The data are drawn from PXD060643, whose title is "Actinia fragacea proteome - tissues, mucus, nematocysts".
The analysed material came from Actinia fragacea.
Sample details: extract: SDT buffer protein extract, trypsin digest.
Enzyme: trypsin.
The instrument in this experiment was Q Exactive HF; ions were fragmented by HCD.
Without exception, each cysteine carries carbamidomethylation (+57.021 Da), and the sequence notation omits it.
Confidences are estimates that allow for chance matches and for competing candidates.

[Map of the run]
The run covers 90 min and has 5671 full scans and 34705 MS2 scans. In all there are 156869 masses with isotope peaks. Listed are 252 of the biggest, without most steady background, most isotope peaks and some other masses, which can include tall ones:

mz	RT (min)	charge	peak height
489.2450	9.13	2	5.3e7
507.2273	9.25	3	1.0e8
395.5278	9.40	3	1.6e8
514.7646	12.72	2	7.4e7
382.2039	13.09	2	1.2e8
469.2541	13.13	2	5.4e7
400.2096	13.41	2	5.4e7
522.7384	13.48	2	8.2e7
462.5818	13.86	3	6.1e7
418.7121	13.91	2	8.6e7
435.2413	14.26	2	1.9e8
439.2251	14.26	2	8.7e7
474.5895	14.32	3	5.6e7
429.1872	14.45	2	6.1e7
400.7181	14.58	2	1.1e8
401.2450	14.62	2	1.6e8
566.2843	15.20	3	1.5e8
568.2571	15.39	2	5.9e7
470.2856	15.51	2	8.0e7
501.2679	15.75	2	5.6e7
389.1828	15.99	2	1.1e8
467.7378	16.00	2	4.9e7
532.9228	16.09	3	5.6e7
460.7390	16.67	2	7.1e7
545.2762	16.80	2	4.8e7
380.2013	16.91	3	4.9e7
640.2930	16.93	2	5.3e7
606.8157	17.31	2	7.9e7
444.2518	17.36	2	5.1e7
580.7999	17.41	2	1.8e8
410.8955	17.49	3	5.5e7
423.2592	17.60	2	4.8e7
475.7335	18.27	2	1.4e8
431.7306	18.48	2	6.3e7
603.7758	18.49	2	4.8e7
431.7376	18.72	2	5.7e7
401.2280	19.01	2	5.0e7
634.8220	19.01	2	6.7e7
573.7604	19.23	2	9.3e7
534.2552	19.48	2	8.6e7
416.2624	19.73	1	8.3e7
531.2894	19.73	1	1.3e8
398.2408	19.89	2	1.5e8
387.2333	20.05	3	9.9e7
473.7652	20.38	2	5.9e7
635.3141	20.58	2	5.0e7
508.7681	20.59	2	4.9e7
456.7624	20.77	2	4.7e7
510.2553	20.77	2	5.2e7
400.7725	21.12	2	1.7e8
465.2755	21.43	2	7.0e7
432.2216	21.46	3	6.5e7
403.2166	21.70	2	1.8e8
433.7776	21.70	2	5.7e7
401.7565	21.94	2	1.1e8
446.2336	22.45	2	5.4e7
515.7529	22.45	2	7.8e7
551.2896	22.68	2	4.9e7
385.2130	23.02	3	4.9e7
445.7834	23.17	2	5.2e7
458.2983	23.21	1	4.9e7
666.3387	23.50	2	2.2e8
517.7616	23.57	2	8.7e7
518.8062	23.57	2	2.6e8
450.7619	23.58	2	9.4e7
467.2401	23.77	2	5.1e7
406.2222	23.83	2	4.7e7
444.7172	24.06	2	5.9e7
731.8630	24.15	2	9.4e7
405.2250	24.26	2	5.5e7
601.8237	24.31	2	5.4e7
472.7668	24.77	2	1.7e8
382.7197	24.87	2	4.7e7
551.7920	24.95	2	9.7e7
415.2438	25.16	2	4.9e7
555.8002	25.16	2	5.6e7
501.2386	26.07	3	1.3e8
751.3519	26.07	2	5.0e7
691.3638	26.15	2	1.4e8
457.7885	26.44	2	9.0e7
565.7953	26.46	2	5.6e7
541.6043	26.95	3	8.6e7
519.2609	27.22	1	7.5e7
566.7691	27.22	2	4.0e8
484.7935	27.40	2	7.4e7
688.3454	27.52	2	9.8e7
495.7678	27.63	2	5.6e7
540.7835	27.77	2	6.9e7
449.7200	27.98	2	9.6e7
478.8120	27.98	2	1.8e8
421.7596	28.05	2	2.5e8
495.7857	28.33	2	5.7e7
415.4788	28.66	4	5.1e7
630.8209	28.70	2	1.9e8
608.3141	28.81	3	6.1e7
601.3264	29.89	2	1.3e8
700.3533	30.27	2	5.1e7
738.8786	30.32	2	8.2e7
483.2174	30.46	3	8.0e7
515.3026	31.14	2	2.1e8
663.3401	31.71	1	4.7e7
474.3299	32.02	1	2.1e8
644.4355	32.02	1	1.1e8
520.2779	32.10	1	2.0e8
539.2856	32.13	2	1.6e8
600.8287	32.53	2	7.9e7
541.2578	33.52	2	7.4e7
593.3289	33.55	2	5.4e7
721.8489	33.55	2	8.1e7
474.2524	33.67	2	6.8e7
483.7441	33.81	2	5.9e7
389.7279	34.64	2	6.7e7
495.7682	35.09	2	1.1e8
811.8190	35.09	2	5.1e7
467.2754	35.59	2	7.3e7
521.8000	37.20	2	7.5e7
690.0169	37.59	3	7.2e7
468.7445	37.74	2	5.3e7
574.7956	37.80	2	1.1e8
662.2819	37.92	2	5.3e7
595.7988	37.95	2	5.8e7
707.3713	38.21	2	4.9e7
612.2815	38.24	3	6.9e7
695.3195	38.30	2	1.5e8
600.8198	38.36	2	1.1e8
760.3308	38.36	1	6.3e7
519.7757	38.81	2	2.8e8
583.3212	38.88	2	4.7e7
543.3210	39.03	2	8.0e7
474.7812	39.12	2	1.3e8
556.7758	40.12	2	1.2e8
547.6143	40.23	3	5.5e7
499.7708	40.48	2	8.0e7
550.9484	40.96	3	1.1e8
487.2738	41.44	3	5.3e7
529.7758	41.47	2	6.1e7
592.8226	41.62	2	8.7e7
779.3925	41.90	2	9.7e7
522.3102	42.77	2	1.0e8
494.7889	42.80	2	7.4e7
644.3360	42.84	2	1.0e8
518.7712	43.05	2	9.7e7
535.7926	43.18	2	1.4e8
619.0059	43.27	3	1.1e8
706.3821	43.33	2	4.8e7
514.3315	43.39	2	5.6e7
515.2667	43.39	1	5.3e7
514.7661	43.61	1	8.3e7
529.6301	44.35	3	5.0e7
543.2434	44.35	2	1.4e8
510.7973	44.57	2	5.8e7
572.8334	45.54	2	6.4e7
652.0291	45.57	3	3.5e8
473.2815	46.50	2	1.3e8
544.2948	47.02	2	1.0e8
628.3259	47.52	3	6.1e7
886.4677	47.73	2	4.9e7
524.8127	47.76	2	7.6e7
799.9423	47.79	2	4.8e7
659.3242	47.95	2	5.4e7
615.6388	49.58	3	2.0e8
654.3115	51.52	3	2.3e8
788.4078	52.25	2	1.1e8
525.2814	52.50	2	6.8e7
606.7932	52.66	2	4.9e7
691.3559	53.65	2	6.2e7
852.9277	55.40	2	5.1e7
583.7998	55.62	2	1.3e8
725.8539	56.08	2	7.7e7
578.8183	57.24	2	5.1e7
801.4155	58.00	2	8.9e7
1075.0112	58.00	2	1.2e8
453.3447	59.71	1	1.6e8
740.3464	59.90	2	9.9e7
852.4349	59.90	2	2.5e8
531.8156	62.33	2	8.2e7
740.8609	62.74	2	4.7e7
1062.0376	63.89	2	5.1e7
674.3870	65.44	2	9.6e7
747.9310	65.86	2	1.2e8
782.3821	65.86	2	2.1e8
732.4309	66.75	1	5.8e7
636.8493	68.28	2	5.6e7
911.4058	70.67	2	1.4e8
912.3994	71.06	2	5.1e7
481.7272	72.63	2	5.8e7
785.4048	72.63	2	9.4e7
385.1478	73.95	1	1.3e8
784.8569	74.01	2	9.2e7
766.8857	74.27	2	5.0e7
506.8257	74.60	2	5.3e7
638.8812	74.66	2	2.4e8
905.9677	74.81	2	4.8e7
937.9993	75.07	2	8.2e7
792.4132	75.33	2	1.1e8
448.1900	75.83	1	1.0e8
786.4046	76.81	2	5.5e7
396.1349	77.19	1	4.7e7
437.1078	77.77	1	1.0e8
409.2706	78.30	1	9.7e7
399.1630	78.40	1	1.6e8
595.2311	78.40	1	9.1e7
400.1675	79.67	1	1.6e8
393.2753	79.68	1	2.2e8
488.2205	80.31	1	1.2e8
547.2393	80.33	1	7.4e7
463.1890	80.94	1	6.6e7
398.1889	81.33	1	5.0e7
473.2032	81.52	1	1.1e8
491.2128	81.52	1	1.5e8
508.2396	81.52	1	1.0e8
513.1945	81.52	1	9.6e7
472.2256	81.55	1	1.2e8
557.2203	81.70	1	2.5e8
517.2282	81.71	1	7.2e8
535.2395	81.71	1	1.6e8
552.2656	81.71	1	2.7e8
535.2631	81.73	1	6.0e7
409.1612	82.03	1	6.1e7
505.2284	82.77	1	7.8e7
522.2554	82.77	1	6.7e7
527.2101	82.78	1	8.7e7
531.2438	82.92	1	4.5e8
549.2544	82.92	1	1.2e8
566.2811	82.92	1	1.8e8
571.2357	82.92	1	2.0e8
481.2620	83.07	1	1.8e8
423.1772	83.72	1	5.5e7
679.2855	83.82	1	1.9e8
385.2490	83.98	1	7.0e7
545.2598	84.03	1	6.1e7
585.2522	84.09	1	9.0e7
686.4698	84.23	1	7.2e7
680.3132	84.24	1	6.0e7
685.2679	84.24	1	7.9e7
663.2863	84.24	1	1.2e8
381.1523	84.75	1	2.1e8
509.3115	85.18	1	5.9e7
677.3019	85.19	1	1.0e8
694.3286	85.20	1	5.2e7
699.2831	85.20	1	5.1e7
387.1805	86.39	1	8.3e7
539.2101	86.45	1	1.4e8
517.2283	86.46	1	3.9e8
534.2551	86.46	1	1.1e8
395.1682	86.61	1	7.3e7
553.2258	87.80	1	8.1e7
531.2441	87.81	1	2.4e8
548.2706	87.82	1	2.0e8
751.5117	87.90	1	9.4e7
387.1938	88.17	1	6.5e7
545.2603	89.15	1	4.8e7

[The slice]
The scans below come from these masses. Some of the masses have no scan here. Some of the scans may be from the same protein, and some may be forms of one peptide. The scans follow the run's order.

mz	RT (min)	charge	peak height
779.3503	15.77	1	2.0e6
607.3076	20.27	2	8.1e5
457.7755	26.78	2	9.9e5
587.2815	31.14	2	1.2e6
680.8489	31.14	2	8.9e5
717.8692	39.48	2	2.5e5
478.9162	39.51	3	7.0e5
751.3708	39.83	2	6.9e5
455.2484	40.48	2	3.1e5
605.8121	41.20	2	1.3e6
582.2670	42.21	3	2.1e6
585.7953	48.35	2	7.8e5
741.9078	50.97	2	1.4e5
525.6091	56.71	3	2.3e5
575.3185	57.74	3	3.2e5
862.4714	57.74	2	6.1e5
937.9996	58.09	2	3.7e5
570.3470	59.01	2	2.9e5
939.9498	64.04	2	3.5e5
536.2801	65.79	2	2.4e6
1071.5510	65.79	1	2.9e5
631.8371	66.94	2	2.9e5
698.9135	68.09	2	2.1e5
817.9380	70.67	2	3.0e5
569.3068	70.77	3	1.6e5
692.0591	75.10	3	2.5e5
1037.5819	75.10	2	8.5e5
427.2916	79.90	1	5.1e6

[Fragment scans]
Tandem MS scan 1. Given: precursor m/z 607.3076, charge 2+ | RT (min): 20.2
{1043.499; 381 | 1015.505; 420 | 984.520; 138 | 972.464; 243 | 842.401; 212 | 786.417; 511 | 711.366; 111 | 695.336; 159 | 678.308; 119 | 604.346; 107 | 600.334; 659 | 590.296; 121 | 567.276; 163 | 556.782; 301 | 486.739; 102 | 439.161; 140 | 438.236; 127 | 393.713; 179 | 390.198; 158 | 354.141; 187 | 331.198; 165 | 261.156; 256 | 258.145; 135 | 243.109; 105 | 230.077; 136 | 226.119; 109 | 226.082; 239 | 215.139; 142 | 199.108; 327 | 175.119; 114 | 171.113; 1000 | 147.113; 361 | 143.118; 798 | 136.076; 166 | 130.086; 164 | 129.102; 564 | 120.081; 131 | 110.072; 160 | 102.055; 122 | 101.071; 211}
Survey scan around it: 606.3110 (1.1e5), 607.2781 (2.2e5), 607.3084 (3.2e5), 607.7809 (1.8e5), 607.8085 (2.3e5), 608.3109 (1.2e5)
Marked peaks:
y1 147.113
y3 261.156
y4 390.198
y6 600.334
y9 972.464
y9++ 486.739
y10 1043.499
b2 171.113
y1-H2O 129.102
y1-NH3 130.086
y7-NH3 711.366
a2 143.118
int QP 226.119
imm Q 101.071
imm E 102.055
Proposed peptide: AVADEQPLEGGK
Match probability: 99%
Protein: Beta,beta-carotene 9',10'-oxygenase-like (LOC116295436, A0A6P8HRU3, Actinia tenebrosa)

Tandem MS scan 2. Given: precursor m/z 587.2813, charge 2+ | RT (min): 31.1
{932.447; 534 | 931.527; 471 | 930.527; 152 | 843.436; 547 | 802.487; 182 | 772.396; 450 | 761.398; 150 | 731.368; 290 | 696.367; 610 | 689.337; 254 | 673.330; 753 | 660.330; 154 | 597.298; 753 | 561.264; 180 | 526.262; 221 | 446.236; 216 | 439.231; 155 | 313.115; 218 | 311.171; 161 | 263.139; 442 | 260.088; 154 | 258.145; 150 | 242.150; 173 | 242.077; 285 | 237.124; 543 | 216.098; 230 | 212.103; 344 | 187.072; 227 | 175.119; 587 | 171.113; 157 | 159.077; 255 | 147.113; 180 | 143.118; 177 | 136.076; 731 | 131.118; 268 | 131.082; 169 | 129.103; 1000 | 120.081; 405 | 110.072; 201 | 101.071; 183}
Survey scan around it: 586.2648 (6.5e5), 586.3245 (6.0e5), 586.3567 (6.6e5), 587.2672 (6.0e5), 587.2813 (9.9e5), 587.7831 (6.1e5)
Marked peaks:
y1 175.119
y3 439.231
y4 526.262
y5 673.330
y6 772.396
b2 187.072
a2 159.077
imm Q 101.071
imm F 120.081
imm Y 136.076
Proposed peptide: ADSQVFSYTR
Match probability: 99%
Protein: Neutral and basic amino acid transport protein rBAT-like (LOC116304662, A0A6P8ITS1, Actinia tenebrosa)

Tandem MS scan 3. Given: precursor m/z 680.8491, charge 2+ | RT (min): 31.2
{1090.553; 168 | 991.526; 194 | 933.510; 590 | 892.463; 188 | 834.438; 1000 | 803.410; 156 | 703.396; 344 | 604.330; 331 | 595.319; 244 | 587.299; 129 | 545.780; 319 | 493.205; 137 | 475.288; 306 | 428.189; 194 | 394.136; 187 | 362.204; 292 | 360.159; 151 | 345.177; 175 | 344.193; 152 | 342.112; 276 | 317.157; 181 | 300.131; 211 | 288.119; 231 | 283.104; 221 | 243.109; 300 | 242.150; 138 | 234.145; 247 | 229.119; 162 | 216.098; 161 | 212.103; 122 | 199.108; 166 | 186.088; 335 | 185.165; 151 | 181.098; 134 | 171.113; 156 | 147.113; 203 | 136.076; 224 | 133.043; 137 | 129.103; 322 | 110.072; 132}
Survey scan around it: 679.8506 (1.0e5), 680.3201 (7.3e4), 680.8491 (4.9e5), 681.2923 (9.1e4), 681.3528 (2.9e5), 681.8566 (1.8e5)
Marked peaks:
y1 147.113
y2 234.145
y3 362.204
y4 475.288
y5 604.330
y6 703.396
y7 834.438
y8 933.510
b2 186.088
b3 300.131
b4 428.189
y1-H2O 129.103
y3-H2O 344.193
y3-NH3 345.177
y5-NH3 587.299
b3-NH3 283.104
int QS 216.098
int VE 229.119
int IQ 242.150
int NQ 243.109
int MVE 360.159
Proposed peptide: ANNQVMVEIQSK
Match probability: 99%
Protein: Centrosomal protein of 164 kDa-like (LOC116293618, A0A6P8HMI9, Actinia tenebrosa)

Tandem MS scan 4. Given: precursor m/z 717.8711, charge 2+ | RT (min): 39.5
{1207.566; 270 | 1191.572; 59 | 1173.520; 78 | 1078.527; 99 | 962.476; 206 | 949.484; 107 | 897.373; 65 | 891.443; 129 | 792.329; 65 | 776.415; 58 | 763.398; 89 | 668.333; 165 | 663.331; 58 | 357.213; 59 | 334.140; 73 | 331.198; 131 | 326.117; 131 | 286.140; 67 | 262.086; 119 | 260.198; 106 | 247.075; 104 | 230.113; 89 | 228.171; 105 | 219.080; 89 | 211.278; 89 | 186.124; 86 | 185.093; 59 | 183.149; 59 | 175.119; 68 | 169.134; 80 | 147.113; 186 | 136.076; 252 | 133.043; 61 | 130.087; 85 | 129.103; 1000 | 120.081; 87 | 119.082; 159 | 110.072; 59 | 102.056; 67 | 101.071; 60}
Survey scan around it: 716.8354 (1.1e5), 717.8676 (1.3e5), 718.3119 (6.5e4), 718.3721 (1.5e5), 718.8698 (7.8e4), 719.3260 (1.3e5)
Marked peaks:
y1 147.113
y2 260.198
y6 763.398
y7 949.484
y8 1078.527
y9 1207.566
y10++ 668.333
b2 228.171
b3 357.213
y1-H2O 129.103
y1-NH3 130.087
imm E 102.056
imm C(cam) 133.043
Proposed peptide: VKEEWTECILK
Match probability: 99%
Protein: Hemicentin-1-like (LOC116297261, A0A6P8I0R0, Actinia tenebrosa)

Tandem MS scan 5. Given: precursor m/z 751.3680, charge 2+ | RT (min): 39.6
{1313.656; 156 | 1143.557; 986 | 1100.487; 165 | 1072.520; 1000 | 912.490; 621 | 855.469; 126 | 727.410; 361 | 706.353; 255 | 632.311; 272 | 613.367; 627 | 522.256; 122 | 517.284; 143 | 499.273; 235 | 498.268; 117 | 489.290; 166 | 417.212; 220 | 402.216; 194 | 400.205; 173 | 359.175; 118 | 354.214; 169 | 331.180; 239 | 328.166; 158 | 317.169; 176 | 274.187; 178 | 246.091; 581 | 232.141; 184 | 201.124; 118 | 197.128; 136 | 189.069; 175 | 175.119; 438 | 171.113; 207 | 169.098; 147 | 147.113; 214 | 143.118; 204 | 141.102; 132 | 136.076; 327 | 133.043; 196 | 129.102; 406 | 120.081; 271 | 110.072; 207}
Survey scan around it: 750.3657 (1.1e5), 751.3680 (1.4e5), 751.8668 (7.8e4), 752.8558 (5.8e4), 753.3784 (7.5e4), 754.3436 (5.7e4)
Marked peaks:
y1 175.119
y2 274.187
y5 613.367
y6 727.410
y7 855.469
y8 912.490
y9 1072.520
y10 1143.557
y12 1313.656
b2 189.069
b3 246.091
b4 359.175
a4 331.180
int GL-CO 143.118
int GL 171.113
imm C(cam) 133.043
Proposed peptide: GMGLACGQNPELVR
Match probability: 99%
Protein: Dihydropyrimidine dehydrogenase [NADP(+)] (LOC116293513, A0A6P8HKB1, Actinia tenebrosa)

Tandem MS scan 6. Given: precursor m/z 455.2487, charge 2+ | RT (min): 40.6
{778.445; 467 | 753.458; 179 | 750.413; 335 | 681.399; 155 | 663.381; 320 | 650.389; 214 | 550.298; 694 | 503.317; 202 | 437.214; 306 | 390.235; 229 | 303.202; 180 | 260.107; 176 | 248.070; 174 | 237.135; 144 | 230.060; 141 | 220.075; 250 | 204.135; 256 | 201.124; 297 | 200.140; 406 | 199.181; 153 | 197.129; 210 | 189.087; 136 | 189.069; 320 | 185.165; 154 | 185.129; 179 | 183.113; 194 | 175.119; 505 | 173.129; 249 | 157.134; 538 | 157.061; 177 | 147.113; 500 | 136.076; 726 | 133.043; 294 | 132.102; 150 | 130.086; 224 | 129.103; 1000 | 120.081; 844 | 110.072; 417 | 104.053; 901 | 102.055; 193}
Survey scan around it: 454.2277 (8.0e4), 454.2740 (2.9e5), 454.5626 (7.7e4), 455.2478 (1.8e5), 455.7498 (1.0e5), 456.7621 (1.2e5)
Marked peaks:
y1 147.113
y2 204.135
y3 303.202
y4 390.235
y5 503.317
y6 650.389
y8 778.445
b2 189.069
b3 260.107
y1-H2O 129.103
y1-NH3 130.086
imm M 104.053
imm F 120.081
Proposed peptide: MGAFLSVGK
Match probability: 99%
Protein: Cytosol aminopeptidase (LOC116296827, A0A6P8I6X4, Actinia tenebrosa)

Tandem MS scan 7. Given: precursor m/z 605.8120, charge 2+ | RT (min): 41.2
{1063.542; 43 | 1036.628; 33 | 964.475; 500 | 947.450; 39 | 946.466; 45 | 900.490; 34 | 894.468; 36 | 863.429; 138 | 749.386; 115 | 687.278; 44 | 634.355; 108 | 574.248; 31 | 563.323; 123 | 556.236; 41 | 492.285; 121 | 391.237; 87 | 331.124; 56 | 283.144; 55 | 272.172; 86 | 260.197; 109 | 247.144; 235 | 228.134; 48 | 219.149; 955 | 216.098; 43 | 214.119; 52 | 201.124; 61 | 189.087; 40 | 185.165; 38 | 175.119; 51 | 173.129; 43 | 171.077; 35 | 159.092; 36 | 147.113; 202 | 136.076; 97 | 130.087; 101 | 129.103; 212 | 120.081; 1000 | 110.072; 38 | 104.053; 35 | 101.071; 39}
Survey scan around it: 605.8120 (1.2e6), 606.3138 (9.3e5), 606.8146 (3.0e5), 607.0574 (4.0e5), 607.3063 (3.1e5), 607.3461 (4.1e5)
Marked peaks:
y1 147.113
y2 260.197
y3 391.237
y4 492.285
y5 563.323
y6 634.355
y7 749.386
y8 863.429
y9 964.475
y10 1063.542
b2 247.144
y1-H2O 129.103
y1-NH3 130.087
y9-H2O 946.466
y9-NH3 947.450
a2 219.149
int VT-CO 173.129
int VT 201.124
int TN 216.098
int TND 331.124
imm M 104.053
imm F 120.081
Proposed peptide: FVTNDAATMLK
Match probability: 99%
Protein: T-complex protein 1 subunit theta (LOC116290694, A0A6P8HB09, Actinia tenebrosa)

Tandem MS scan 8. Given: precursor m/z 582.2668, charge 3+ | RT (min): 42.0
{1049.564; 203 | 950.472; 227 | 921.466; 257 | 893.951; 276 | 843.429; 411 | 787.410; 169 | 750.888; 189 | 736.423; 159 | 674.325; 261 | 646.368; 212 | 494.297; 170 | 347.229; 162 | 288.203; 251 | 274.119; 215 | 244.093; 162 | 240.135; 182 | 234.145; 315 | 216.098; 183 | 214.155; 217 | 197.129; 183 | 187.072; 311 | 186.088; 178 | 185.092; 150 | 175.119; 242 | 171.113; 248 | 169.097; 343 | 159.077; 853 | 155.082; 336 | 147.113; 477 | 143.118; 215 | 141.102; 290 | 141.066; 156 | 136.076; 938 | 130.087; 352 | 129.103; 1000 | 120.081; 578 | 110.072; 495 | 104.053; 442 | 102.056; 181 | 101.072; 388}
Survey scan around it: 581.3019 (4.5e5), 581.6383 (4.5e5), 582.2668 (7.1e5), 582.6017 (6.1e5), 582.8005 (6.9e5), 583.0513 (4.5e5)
Marked peaks:
y1 147.113
y5 674.325
y6 787.410
y7 950.472
b2 187.072
y1-H2O 129.103
y1-NH3 130.087
a2 159.077
imm Q 101.072
imm E 102.056
imm H 110.072
imm F 120.081
imm Y 136.076
Proposed peptide: DATTNEYYLHQFDK
Match probability: 90%
Protein: Neutral and basic amino acid transport protein rBAT-like (LOC116304662, A0A6P8ITS1, Actinia tenebrosa)

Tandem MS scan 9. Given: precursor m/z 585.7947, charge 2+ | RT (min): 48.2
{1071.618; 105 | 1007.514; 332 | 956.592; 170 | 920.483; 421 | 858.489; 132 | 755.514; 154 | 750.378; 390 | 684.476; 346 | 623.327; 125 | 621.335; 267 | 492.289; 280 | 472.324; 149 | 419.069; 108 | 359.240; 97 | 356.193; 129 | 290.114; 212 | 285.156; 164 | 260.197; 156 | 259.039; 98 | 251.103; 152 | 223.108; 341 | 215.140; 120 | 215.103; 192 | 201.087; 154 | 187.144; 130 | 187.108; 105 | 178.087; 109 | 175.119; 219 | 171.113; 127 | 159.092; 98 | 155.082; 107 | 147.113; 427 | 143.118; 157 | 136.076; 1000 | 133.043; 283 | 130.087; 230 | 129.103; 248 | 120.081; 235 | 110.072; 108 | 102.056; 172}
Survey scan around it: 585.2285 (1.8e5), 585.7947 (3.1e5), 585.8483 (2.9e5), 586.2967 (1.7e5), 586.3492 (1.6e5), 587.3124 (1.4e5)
Marked peaks:
y1 175.119
y4 492.289
y5 621.335
y6 750.378
y8 920.483
y9 1007.514
b2 251.103
b3-H2O 290.114
a2 223.108
int GL-CO 143.118
int GL 171.113
int EA 201.087
imm E 102.056
imm F 120.081
imm Y 136.076
Proposed peptide: YSGLEEAVFR
Match probability: 99%
Protein: T-complex protein 1 subunit theta (LOC116290694, A0A6P8HB09, Actinia tenebrosa)

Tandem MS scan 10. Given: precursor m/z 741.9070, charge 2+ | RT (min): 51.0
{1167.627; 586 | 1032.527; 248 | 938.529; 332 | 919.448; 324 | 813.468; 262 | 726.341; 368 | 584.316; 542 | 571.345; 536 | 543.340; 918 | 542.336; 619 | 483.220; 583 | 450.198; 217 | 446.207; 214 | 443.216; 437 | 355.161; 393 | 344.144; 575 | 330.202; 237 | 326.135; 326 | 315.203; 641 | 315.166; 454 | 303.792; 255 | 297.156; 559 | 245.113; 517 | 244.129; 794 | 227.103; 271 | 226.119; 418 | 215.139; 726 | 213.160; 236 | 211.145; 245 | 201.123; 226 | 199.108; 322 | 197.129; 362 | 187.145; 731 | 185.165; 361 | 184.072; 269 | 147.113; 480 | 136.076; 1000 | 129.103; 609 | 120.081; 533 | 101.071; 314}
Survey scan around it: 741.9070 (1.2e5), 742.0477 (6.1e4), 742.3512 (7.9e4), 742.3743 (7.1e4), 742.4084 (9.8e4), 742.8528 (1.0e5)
Marked peaks:
y1 147.113
y5 571.345
y7 813.468
y10 1167.627
y10++ 584.316
b2 215.139
y1-H2O 129.103
y2-H2O 244.129
y2-NH3 245.113
b2-H2O 197.129
a2 187.145
int PEQ 355.161
imm Q 101.071
Proposed peptide: TLTPEQIEPVLDK
Match probability: 90%
Protein: LOW QUALITY PROTEIN: signal recognition particle receptor subunit alpha-like isoform X1 (LOC116295319, A0A6P8HUK7, Actinia tenebrosa)

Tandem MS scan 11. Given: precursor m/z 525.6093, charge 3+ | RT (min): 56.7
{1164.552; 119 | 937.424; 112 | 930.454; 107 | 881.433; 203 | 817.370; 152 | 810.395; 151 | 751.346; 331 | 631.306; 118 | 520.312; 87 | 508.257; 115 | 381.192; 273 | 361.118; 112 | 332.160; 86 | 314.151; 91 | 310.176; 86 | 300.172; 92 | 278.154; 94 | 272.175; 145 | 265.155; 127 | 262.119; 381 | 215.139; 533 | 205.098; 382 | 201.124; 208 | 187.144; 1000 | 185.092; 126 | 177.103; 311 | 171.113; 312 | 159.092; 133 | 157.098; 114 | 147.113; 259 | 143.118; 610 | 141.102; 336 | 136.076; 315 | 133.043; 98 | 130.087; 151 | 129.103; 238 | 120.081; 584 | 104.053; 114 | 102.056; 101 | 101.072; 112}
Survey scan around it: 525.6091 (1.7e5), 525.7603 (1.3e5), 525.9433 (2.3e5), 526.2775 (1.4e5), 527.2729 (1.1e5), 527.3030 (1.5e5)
Marked peaks:
y1 147.113
y2 278.154
y6 817.370
y7 930.454
y9 1164.552
y10++ 631.306
b2 215.139
y1-H2O 129.103
y1-NH3 130.087
a2 187.144
int PSF-H2O 314.151
int PSF 332.160
imm E 102.056
imm M 104.053
imm F 120.081
imm C(cam) 133.043
Proposed peptide: TIVPSFICEHIMK
Match probability: 99%
Protein: Syntenin-1-like (LOC116303745, A0A6P8IQJ3, Actinia tenebrosa)

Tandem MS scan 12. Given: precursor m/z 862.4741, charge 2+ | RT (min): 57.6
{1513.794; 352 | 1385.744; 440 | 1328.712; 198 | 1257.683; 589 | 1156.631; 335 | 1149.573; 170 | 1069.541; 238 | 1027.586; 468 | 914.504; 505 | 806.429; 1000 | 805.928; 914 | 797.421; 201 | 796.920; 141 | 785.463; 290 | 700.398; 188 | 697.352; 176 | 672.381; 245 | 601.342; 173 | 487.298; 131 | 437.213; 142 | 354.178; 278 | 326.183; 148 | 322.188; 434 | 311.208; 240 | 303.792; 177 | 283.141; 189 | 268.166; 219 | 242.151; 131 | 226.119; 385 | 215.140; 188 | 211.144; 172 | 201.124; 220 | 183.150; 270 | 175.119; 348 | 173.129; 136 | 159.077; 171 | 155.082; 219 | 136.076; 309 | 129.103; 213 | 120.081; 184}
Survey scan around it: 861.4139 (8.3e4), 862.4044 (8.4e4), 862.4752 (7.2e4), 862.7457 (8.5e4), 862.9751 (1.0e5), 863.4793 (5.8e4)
Marked peaks:
y1 175.119
y4 487.298
y5 601.342
y6 672.381
y7 785.463
y8 914.504
y9 1027.586
y10 1156.631
y11 1257.683
y12 1328.712
y13 1385.744
y15 1513.794
y16++ 805.928
b2 211.144
b3 268.166
b8 697.352
y16-H2O++ 796.920
y16-NH3++ 797.421
a2 183.150
int PG 155.082
int PGA 226.119
int QI 242.151
int PGAG 283.141
int PGAGA 354.178
y16++ iso1 806.429
Proposed peptide: LPGAGATEIELANQIAR
Match probability: 99%
Protein: T-complex protein 1 subunit theta (LOC116290694, A0A6P8HB09, Actinia tenebrosa)

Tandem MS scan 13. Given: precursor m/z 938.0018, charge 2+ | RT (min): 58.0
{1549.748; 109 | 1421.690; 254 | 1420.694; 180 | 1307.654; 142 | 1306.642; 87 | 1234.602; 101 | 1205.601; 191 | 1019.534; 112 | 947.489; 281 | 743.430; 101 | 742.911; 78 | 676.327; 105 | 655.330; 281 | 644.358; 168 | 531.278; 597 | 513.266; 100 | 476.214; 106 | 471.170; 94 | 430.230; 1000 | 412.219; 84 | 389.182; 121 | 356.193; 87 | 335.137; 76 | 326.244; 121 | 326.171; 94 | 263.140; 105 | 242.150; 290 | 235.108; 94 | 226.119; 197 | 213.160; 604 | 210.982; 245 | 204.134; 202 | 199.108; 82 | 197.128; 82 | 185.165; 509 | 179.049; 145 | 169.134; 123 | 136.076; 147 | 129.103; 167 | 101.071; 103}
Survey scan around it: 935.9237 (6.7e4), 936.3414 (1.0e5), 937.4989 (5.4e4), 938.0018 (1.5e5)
Marked peaks:
y2 204.134
y4 430.230
y5 531.278
y6 644.358
y7 743.430
y9 1019.534
y11 1205.601
y12 1306.642
y13 1420.694
b2 213.160
b3 326.244
y1-H2O 129.103
y4-H2O 412.219
y5-H2O 513.266
a2 185.165
int TP 199.108
int LQ 242.150
int LQN 356.193
imm Q 101.071
y12 iso1 1307.654
y13 iso1 1421.690
Proposed peptide: VILQNTGEFQ[Deamidated]VITPEGK via the M+1 peak
Match probability: 90%
Protein: Protein FAM151A-like (LOC116290934, A0A6P8HDZ8, Actinia tenebrosa)

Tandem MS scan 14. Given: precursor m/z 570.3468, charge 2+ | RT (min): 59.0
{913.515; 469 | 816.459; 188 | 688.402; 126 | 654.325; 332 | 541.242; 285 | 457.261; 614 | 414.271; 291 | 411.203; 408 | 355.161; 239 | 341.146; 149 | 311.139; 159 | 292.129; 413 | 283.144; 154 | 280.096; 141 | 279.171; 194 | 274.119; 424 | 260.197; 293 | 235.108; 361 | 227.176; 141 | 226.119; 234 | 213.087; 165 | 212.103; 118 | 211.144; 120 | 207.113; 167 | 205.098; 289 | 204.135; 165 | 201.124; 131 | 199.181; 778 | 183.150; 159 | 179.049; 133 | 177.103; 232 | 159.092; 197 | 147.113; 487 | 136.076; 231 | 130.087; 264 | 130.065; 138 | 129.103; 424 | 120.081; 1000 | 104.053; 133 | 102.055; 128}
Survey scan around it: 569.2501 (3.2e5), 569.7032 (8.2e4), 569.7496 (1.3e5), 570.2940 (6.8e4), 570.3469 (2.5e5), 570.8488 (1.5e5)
Marked peaks:
y1 147.113
y2 260.197
y5 688.402
y6 816.459
y7 913.515
y7++ 457.261
b2 227.176
y1-H2O 129.103
y1-NH3 130.087
a2 199.181
int PQE 355.161
int PQEW 541.242
int PQEWI 654.325
imm E 102.055
imm W 159.092
Proposed peptide: LIPQEWIIK
Match probability: 99%
Protein: Adipocyte plasma membrane-associated protein-like (LOC116306351, A0A6P8IXU7, Actinia tenebrosa)

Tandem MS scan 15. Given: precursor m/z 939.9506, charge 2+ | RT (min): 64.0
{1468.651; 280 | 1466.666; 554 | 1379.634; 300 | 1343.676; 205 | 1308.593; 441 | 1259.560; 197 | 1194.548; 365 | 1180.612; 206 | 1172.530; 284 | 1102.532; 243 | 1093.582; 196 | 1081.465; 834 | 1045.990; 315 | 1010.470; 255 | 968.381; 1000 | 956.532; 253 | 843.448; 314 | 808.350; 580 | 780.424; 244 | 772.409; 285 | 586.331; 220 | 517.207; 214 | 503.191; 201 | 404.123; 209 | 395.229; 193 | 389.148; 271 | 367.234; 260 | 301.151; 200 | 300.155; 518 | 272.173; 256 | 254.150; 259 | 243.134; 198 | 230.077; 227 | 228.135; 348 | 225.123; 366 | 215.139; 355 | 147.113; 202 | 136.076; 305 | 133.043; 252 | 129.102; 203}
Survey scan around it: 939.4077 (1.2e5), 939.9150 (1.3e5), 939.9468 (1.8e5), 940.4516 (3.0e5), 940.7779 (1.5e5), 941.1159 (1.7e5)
Marked peaks:
y1 147.113
y7 808.350
y8 968.381
y9 1081.465
y10 1194.548
y11 1308.593
y12 1379.634
y13 1466.666
b2 243.134
b3 300.155
y1-H2O 129.102
b2-H2O 225.123
b4-H2O 395.229
b8-H2O 780.424
a2 215.139
int NL 228.135
imm C(cam) 133.043
Proposed peptide: ELGLSANLLCGSCDELK
Match probability: 99%
Protein: Selenoprotein F (LOC116294545, A0A6P8HZC9, Actinia tenebrosa)

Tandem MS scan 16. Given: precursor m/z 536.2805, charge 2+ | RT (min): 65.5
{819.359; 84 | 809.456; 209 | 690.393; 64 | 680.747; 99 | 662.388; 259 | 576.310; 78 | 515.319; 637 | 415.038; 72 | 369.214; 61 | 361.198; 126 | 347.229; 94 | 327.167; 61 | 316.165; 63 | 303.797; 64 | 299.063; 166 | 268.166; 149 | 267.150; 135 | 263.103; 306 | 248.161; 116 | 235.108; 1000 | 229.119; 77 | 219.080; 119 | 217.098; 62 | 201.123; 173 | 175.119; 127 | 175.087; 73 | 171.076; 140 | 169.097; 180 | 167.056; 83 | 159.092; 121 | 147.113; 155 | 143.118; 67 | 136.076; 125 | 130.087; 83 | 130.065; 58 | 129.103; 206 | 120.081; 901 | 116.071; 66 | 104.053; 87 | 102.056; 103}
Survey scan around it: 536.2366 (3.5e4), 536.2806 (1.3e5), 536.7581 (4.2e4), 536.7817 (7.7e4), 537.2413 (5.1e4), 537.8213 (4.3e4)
Marked peaks:
y1 147.113
y2 248.161
y3 347.229
y5 515.319
y6 662.388
y7 809.456
b2 263.103
y1-H2O 129.103
y1-NH3 130.087
y4-NH3++ 201.123
a2 235.108
int PA 169.097
int PAV 268.166
int FPA 316.165
int PAVT 369.214
imm F 120.081
Proposed peptide: DFFFPAVTK
Match probability: 99%
Protein: Dipeptidyl peptidase 2-like (LOC116302681, A0A6P8ILP8, Actinia tenebrosa)

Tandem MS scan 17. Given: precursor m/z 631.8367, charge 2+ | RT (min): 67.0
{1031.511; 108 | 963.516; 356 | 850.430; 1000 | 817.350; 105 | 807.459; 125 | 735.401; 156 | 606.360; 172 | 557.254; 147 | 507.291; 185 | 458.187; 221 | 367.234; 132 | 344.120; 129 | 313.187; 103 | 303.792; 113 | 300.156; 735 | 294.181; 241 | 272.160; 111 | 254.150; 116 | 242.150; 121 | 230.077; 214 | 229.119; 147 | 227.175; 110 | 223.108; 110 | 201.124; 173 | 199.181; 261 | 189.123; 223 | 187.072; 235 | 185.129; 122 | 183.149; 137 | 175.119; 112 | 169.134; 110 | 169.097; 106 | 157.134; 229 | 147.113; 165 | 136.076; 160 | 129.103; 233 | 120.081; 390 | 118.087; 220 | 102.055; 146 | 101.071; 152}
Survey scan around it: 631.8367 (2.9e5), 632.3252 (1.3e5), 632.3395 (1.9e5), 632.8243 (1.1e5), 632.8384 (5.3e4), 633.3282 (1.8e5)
Marked peaks:
y1 147.113
y2 294.181
y4 507.291
y5 606.360
y6 735.401
y7 850.430
y8 963.516
b2 187.072
b3 300.156
y1-H2O 129.103
a3 272.160
int LI-CO 199.181
int DL-CO 201.124
int LI 227.175
int DL 229.119
int VNV 313.187
int DEVN 458.187
imm E 102.055
imm F 120.081
Proposed peptide: ADLIDEVNVFK
Match probability: 99%
Protein: Tripartite motif-containing protein 3-like (LOC116301266, A0A6P8IHF7, Actinia tenebrosa)

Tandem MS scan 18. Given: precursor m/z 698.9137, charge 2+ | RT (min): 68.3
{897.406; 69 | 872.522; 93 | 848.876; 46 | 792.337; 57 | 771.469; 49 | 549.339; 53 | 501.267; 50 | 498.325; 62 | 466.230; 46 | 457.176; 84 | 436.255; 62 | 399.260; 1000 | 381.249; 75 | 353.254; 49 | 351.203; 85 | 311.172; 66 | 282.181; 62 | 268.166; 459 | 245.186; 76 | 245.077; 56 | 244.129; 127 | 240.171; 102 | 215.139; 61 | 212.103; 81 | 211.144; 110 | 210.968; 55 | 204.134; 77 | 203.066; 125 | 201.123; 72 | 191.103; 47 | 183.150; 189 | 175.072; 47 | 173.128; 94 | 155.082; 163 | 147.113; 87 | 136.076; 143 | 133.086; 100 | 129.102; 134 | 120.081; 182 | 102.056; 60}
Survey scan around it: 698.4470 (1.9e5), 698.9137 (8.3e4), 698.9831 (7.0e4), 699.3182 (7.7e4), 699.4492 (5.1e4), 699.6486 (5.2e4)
Marked peaks:
y7 771.469
y8 872.522
b2 215.139
Proposed peptide: LTPNVTDIIAIAR
Match probability: 90%
Protein: Dihydropyrimidine dehydrogenase [NADP(+)] (LOC116293513, A0A6P8HKB1, Actinia tenebrosa)

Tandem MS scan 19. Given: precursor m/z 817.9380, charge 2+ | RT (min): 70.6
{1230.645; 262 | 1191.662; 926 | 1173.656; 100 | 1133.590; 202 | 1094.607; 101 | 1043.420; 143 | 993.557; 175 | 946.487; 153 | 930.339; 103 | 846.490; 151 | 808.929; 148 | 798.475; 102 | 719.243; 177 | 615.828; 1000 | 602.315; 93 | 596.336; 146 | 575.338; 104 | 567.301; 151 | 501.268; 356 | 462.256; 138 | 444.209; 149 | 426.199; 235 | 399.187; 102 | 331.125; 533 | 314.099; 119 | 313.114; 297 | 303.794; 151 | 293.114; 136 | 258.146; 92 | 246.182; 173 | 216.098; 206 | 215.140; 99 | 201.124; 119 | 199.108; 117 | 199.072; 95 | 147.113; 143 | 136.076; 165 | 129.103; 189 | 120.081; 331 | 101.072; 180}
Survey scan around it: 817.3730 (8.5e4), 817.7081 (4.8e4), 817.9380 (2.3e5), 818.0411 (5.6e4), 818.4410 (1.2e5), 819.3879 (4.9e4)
Marked peaks:
y1 147.113
y2 246.182
y4 462.256
y5 575.338
y8 846.490
y9 993.557
y10 1094.607
y11 1191.662
y11++ 596.336
b2 216.098
b3 331.125
b4 444.209
y1-H2O 129.103
y11-H2O 1173.656
b2-NH3 199.072
b3-H2O 313.114
b3-NH3 314.099
b4-H2O 426.199
a1 101.072
precursor-H2O++ 808.929
int PT 199.108
int IT 215.140
imm F 120.081
Proposed peptide: QSDLPTFTGLITDVK
Match probability: 99%
Protein: Neutral and basic amino acid transport protein rBAT-like (LOC116304662, A0A6P8ITS1, Actinia tenebrosa)

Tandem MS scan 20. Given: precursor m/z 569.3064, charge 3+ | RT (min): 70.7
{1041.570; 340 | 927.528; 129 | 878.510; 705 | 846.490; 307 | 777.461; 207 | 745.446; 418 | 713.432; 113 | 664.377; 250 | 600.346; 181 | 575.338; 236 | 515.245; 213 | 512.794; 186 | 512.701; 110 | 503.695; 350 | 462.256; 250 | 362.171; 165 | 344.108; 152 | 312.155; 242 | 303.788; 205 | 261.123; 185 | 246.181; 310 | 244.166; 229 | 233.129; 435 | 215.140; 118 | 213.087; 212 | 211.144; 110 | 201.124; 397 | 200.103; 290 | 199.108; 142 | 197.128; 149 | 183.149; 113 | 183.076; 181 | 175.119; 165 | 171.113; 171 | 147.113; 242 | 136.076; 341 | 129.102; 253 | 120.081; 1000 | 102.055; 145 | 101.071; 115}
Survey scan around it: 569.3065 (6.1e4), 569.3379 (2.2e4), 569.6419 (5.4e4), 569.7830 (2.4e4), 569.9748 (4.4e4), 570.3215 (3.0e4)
Against scan 19, the neutral mass is about 71.04 Da heavier. The peaks in common include that scan's y1, y2, y4, y5 and y8. Shifted by that mass: scan 19's b4 to 515.245 (b5 here).
Marked peaks:
y1 147.113
y2 246.181
y4 462.256
y5 575.338
y7 745.446
y8 846.490
b2 200.103
b5 515.245
y1-H2O 129.102
b2-NH3 183.076
imm Q 101.071
imm F 120.081
Proposed peptide: AQSDLPTFTGLITDVK
Match probability: 99%
Protein: Neutral and basic amino acid transport protein rBAT-like (LOC116304662, A0A6P8ITS1, Actinia tenebrosa)

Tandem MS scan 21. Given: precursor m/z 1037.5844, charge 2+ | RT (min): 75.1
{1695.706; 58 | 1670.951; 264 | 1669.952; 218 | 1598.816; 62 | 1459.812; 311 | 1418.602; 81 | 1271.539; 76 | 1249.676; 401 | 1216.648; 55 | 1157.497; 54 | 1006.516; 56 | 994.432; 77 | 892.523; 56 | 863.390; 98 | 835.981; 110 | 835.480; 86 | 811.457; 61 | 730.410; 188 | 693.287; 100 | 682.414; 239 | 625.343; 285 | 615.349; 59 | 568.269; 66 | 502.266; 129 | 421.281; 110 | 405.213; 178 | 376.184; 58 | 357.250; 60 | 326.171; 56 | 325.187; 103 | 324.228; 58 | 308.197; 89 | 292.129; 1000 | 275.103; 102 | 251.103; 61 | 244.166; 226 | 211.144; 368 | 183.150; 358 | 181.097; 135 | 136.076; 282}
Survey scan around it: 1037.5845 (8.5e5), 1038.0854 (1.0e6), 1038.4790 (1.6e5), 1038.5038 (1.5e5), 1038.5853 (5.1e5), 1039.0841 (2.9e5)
Marked peaks:
y2 244.166
y3 357.250
y6 682.414
y7 811.457
y11 1249.676
y11++ 625.343
y13 1459.812
y13++ 730.410
y15 1669.952
y15++ 835.480
b2 292.129
b3 405.213
b4 502.266
b5 615.349
b2-NH3 275.103
int IP-CO 183.150
int IP 211.144
int PLP 308.197
int IPL 324.228
int LPN 325.187
int EPV 326.171
int IPLP 421.281
int PNNLE 568.269
imm Y 136.076
y15++ iso1 835.981
y15 iso1 1670.951
Proposed peptide: YQIPLPLPNNLEPVQ[Deamidated]LPK
Match probability: 95%
Protein: Beta,beta-carotene 9',10'-oxygenase-like (LOC116295436, A0A6P8HRU3, Actinia tenebrosa)

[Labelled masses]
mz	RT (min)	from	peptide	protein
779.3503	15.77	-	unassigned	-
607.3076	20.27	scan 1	AVADEQPLEGGK	Beta,beta-carotene 9',10'-oxygenase-like (A0A6P8HRU3)
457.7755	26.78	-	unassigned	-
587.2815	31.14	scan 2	ADSQVFSYTR	Neutral and basic amino acid transport protein rBAT-like (A0A6P8ITS1)
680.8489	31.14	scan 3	ANNQVMVEIQSK	Centrosomal protein of 164 kDa-like (A0A6P8HMI9)
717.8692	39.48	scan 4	VKEEWTECILK	Hemicentin-1-like (A0A6P8I0R0)
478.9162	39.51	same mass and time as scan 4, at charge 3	VKEEWTECILK	Hemicentin-1-like (A0A6P8I0R0)
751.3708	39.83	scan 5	GMGLACGQNPELVR	Dihydropyrimidine dehydrogenase [NADP(+)] (A0A6P8HKB1)
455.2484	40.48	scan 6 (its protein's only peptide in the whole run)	MGAFLSVGK	Cytosol aminopeptidase (A0A6P8I6X4) (rests on one peptide)
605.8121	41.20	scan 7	FVTNDAATMLK	T-complex protein 1 subunit theta (A0A6P8HB09)
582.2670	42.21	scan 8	DATTNEYYLHQFDK	Neutral and basic amino acid transport protein rBAT-like (A0A6P8ITS1)
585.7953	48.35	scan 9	YSGLEEAVFR	T-complex protein 1 subunit theta (A0A6P8HB09)
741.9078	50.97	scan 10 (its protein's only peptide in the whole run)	TLTPEQIEPVLDK	LOW QUALITY PROTEIN: signal recognition particle receptor subunit alpha-like isoform X1 (A0A6P8HUK7) (rests on one peptide)
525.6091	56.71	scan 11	TIVPSFICEHIMK	Syntenin-1-like (A0A6P8IQJ3)
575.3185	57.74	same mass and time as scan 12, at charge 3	LPGAGATEIELANQIAR	T-complex protein 1 subunit theta (A0A6P8HB09)
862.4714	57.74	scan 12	LPGAGATEIELANQIAR	T-complex protein 1 subunit theta (A0A6P8HB09)
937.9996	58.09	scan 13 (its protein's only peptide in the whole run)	VILQNTGEFQ[Deamidated]VITPEGK via the M+1 peak	Protein FAM151A-like (A0A6P8HDZ8) (rests on one peptide)
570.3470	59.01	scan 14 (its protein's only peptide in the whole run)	LIPQEWIIK	Adipocyte plasma membrane-associated protein-like (A0A6P8IXU7) (rests on one peptide)
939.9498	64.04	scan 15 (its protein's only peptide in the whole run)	ELGLSANLLCGSCDELK	Selenoprotein F (A0A6P8HZC9) (rests on one peptide)
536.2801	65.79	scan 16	DFFFPAVTK	Dipeptidyl peptidase 2-like (A0A6P8ILP8)
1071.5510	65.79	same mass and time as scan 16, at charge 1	DFFFPAVTK	Dipeptidyl peptidase 2-like (A0A6P8ILP8)
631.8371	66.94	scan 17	ADLIDEVNVFK	Tripartite motif-containing protein 3-like (A0A6P8IHF7)
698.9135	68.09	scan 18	LTPNVTDIIAIAR	Dihydropyrimidine dehydrogenase [NADP(+)] (A0A6P8HKB1)
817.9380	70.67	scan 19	QSDLPTFTGLITDVK	Neutral and basic amino acid transport protein rBAT-like (A0A6P8ITS1)
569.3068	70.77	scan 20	AQSDLPTFTGLITDVK	Neutral and basic amino acid transport protein rBAT-like (A0A6P8ITS1)
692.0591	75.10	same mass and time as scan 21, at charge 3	YQIPLPLPNNLEPVQ[Deamidated]LPK	Beta,beta-carotene 9',10'-oxygenase-like (A0A6P8HRU3)
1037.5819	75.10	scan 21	YQIPLPLPNNLEPVQ[Deamidated]LPK	Beta,beta-carotene 9',10'-oxygenase-like (A0A6P8HRU3)
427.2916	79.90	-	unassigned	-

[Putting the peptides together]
- Scans 1 and 21: 2 peptides of Beta,beta-carotene 9',10'-oxygenase-like (LOC116295436, A0A6P8HRU3, Actinia tenebrosa). These scans cover residues 214-225 and 361-378 of its 513 residues.
- Scans 2, 8, 19 and 20: 4 peptides of Neutral and basic amino acid transport protein rBAT-like (LOC116304662, A0A6P8ITS1, Actinia tenebrosa). These scans cover residues 213-226, 335-350 and 495-504 of its 568 residues.
- Scans 5 and 18: 2 peptides of Dihydropyrimidine dehydrogenase [NADP(+)] (LOC116293513, A0A6P8HKB1, Actinia tenebrosa). These scans cover residues 678-691 and 709-721 of its 1026 residues.
- Scans 7, 9 and 12: 3 peptides of T-complex protein 1 subunit theta (LOC116290694, A0A6P8HB09, Actinia tenebrosa). These scans cover residues 21-30, 63-73 and 408-424 of its 543 residues.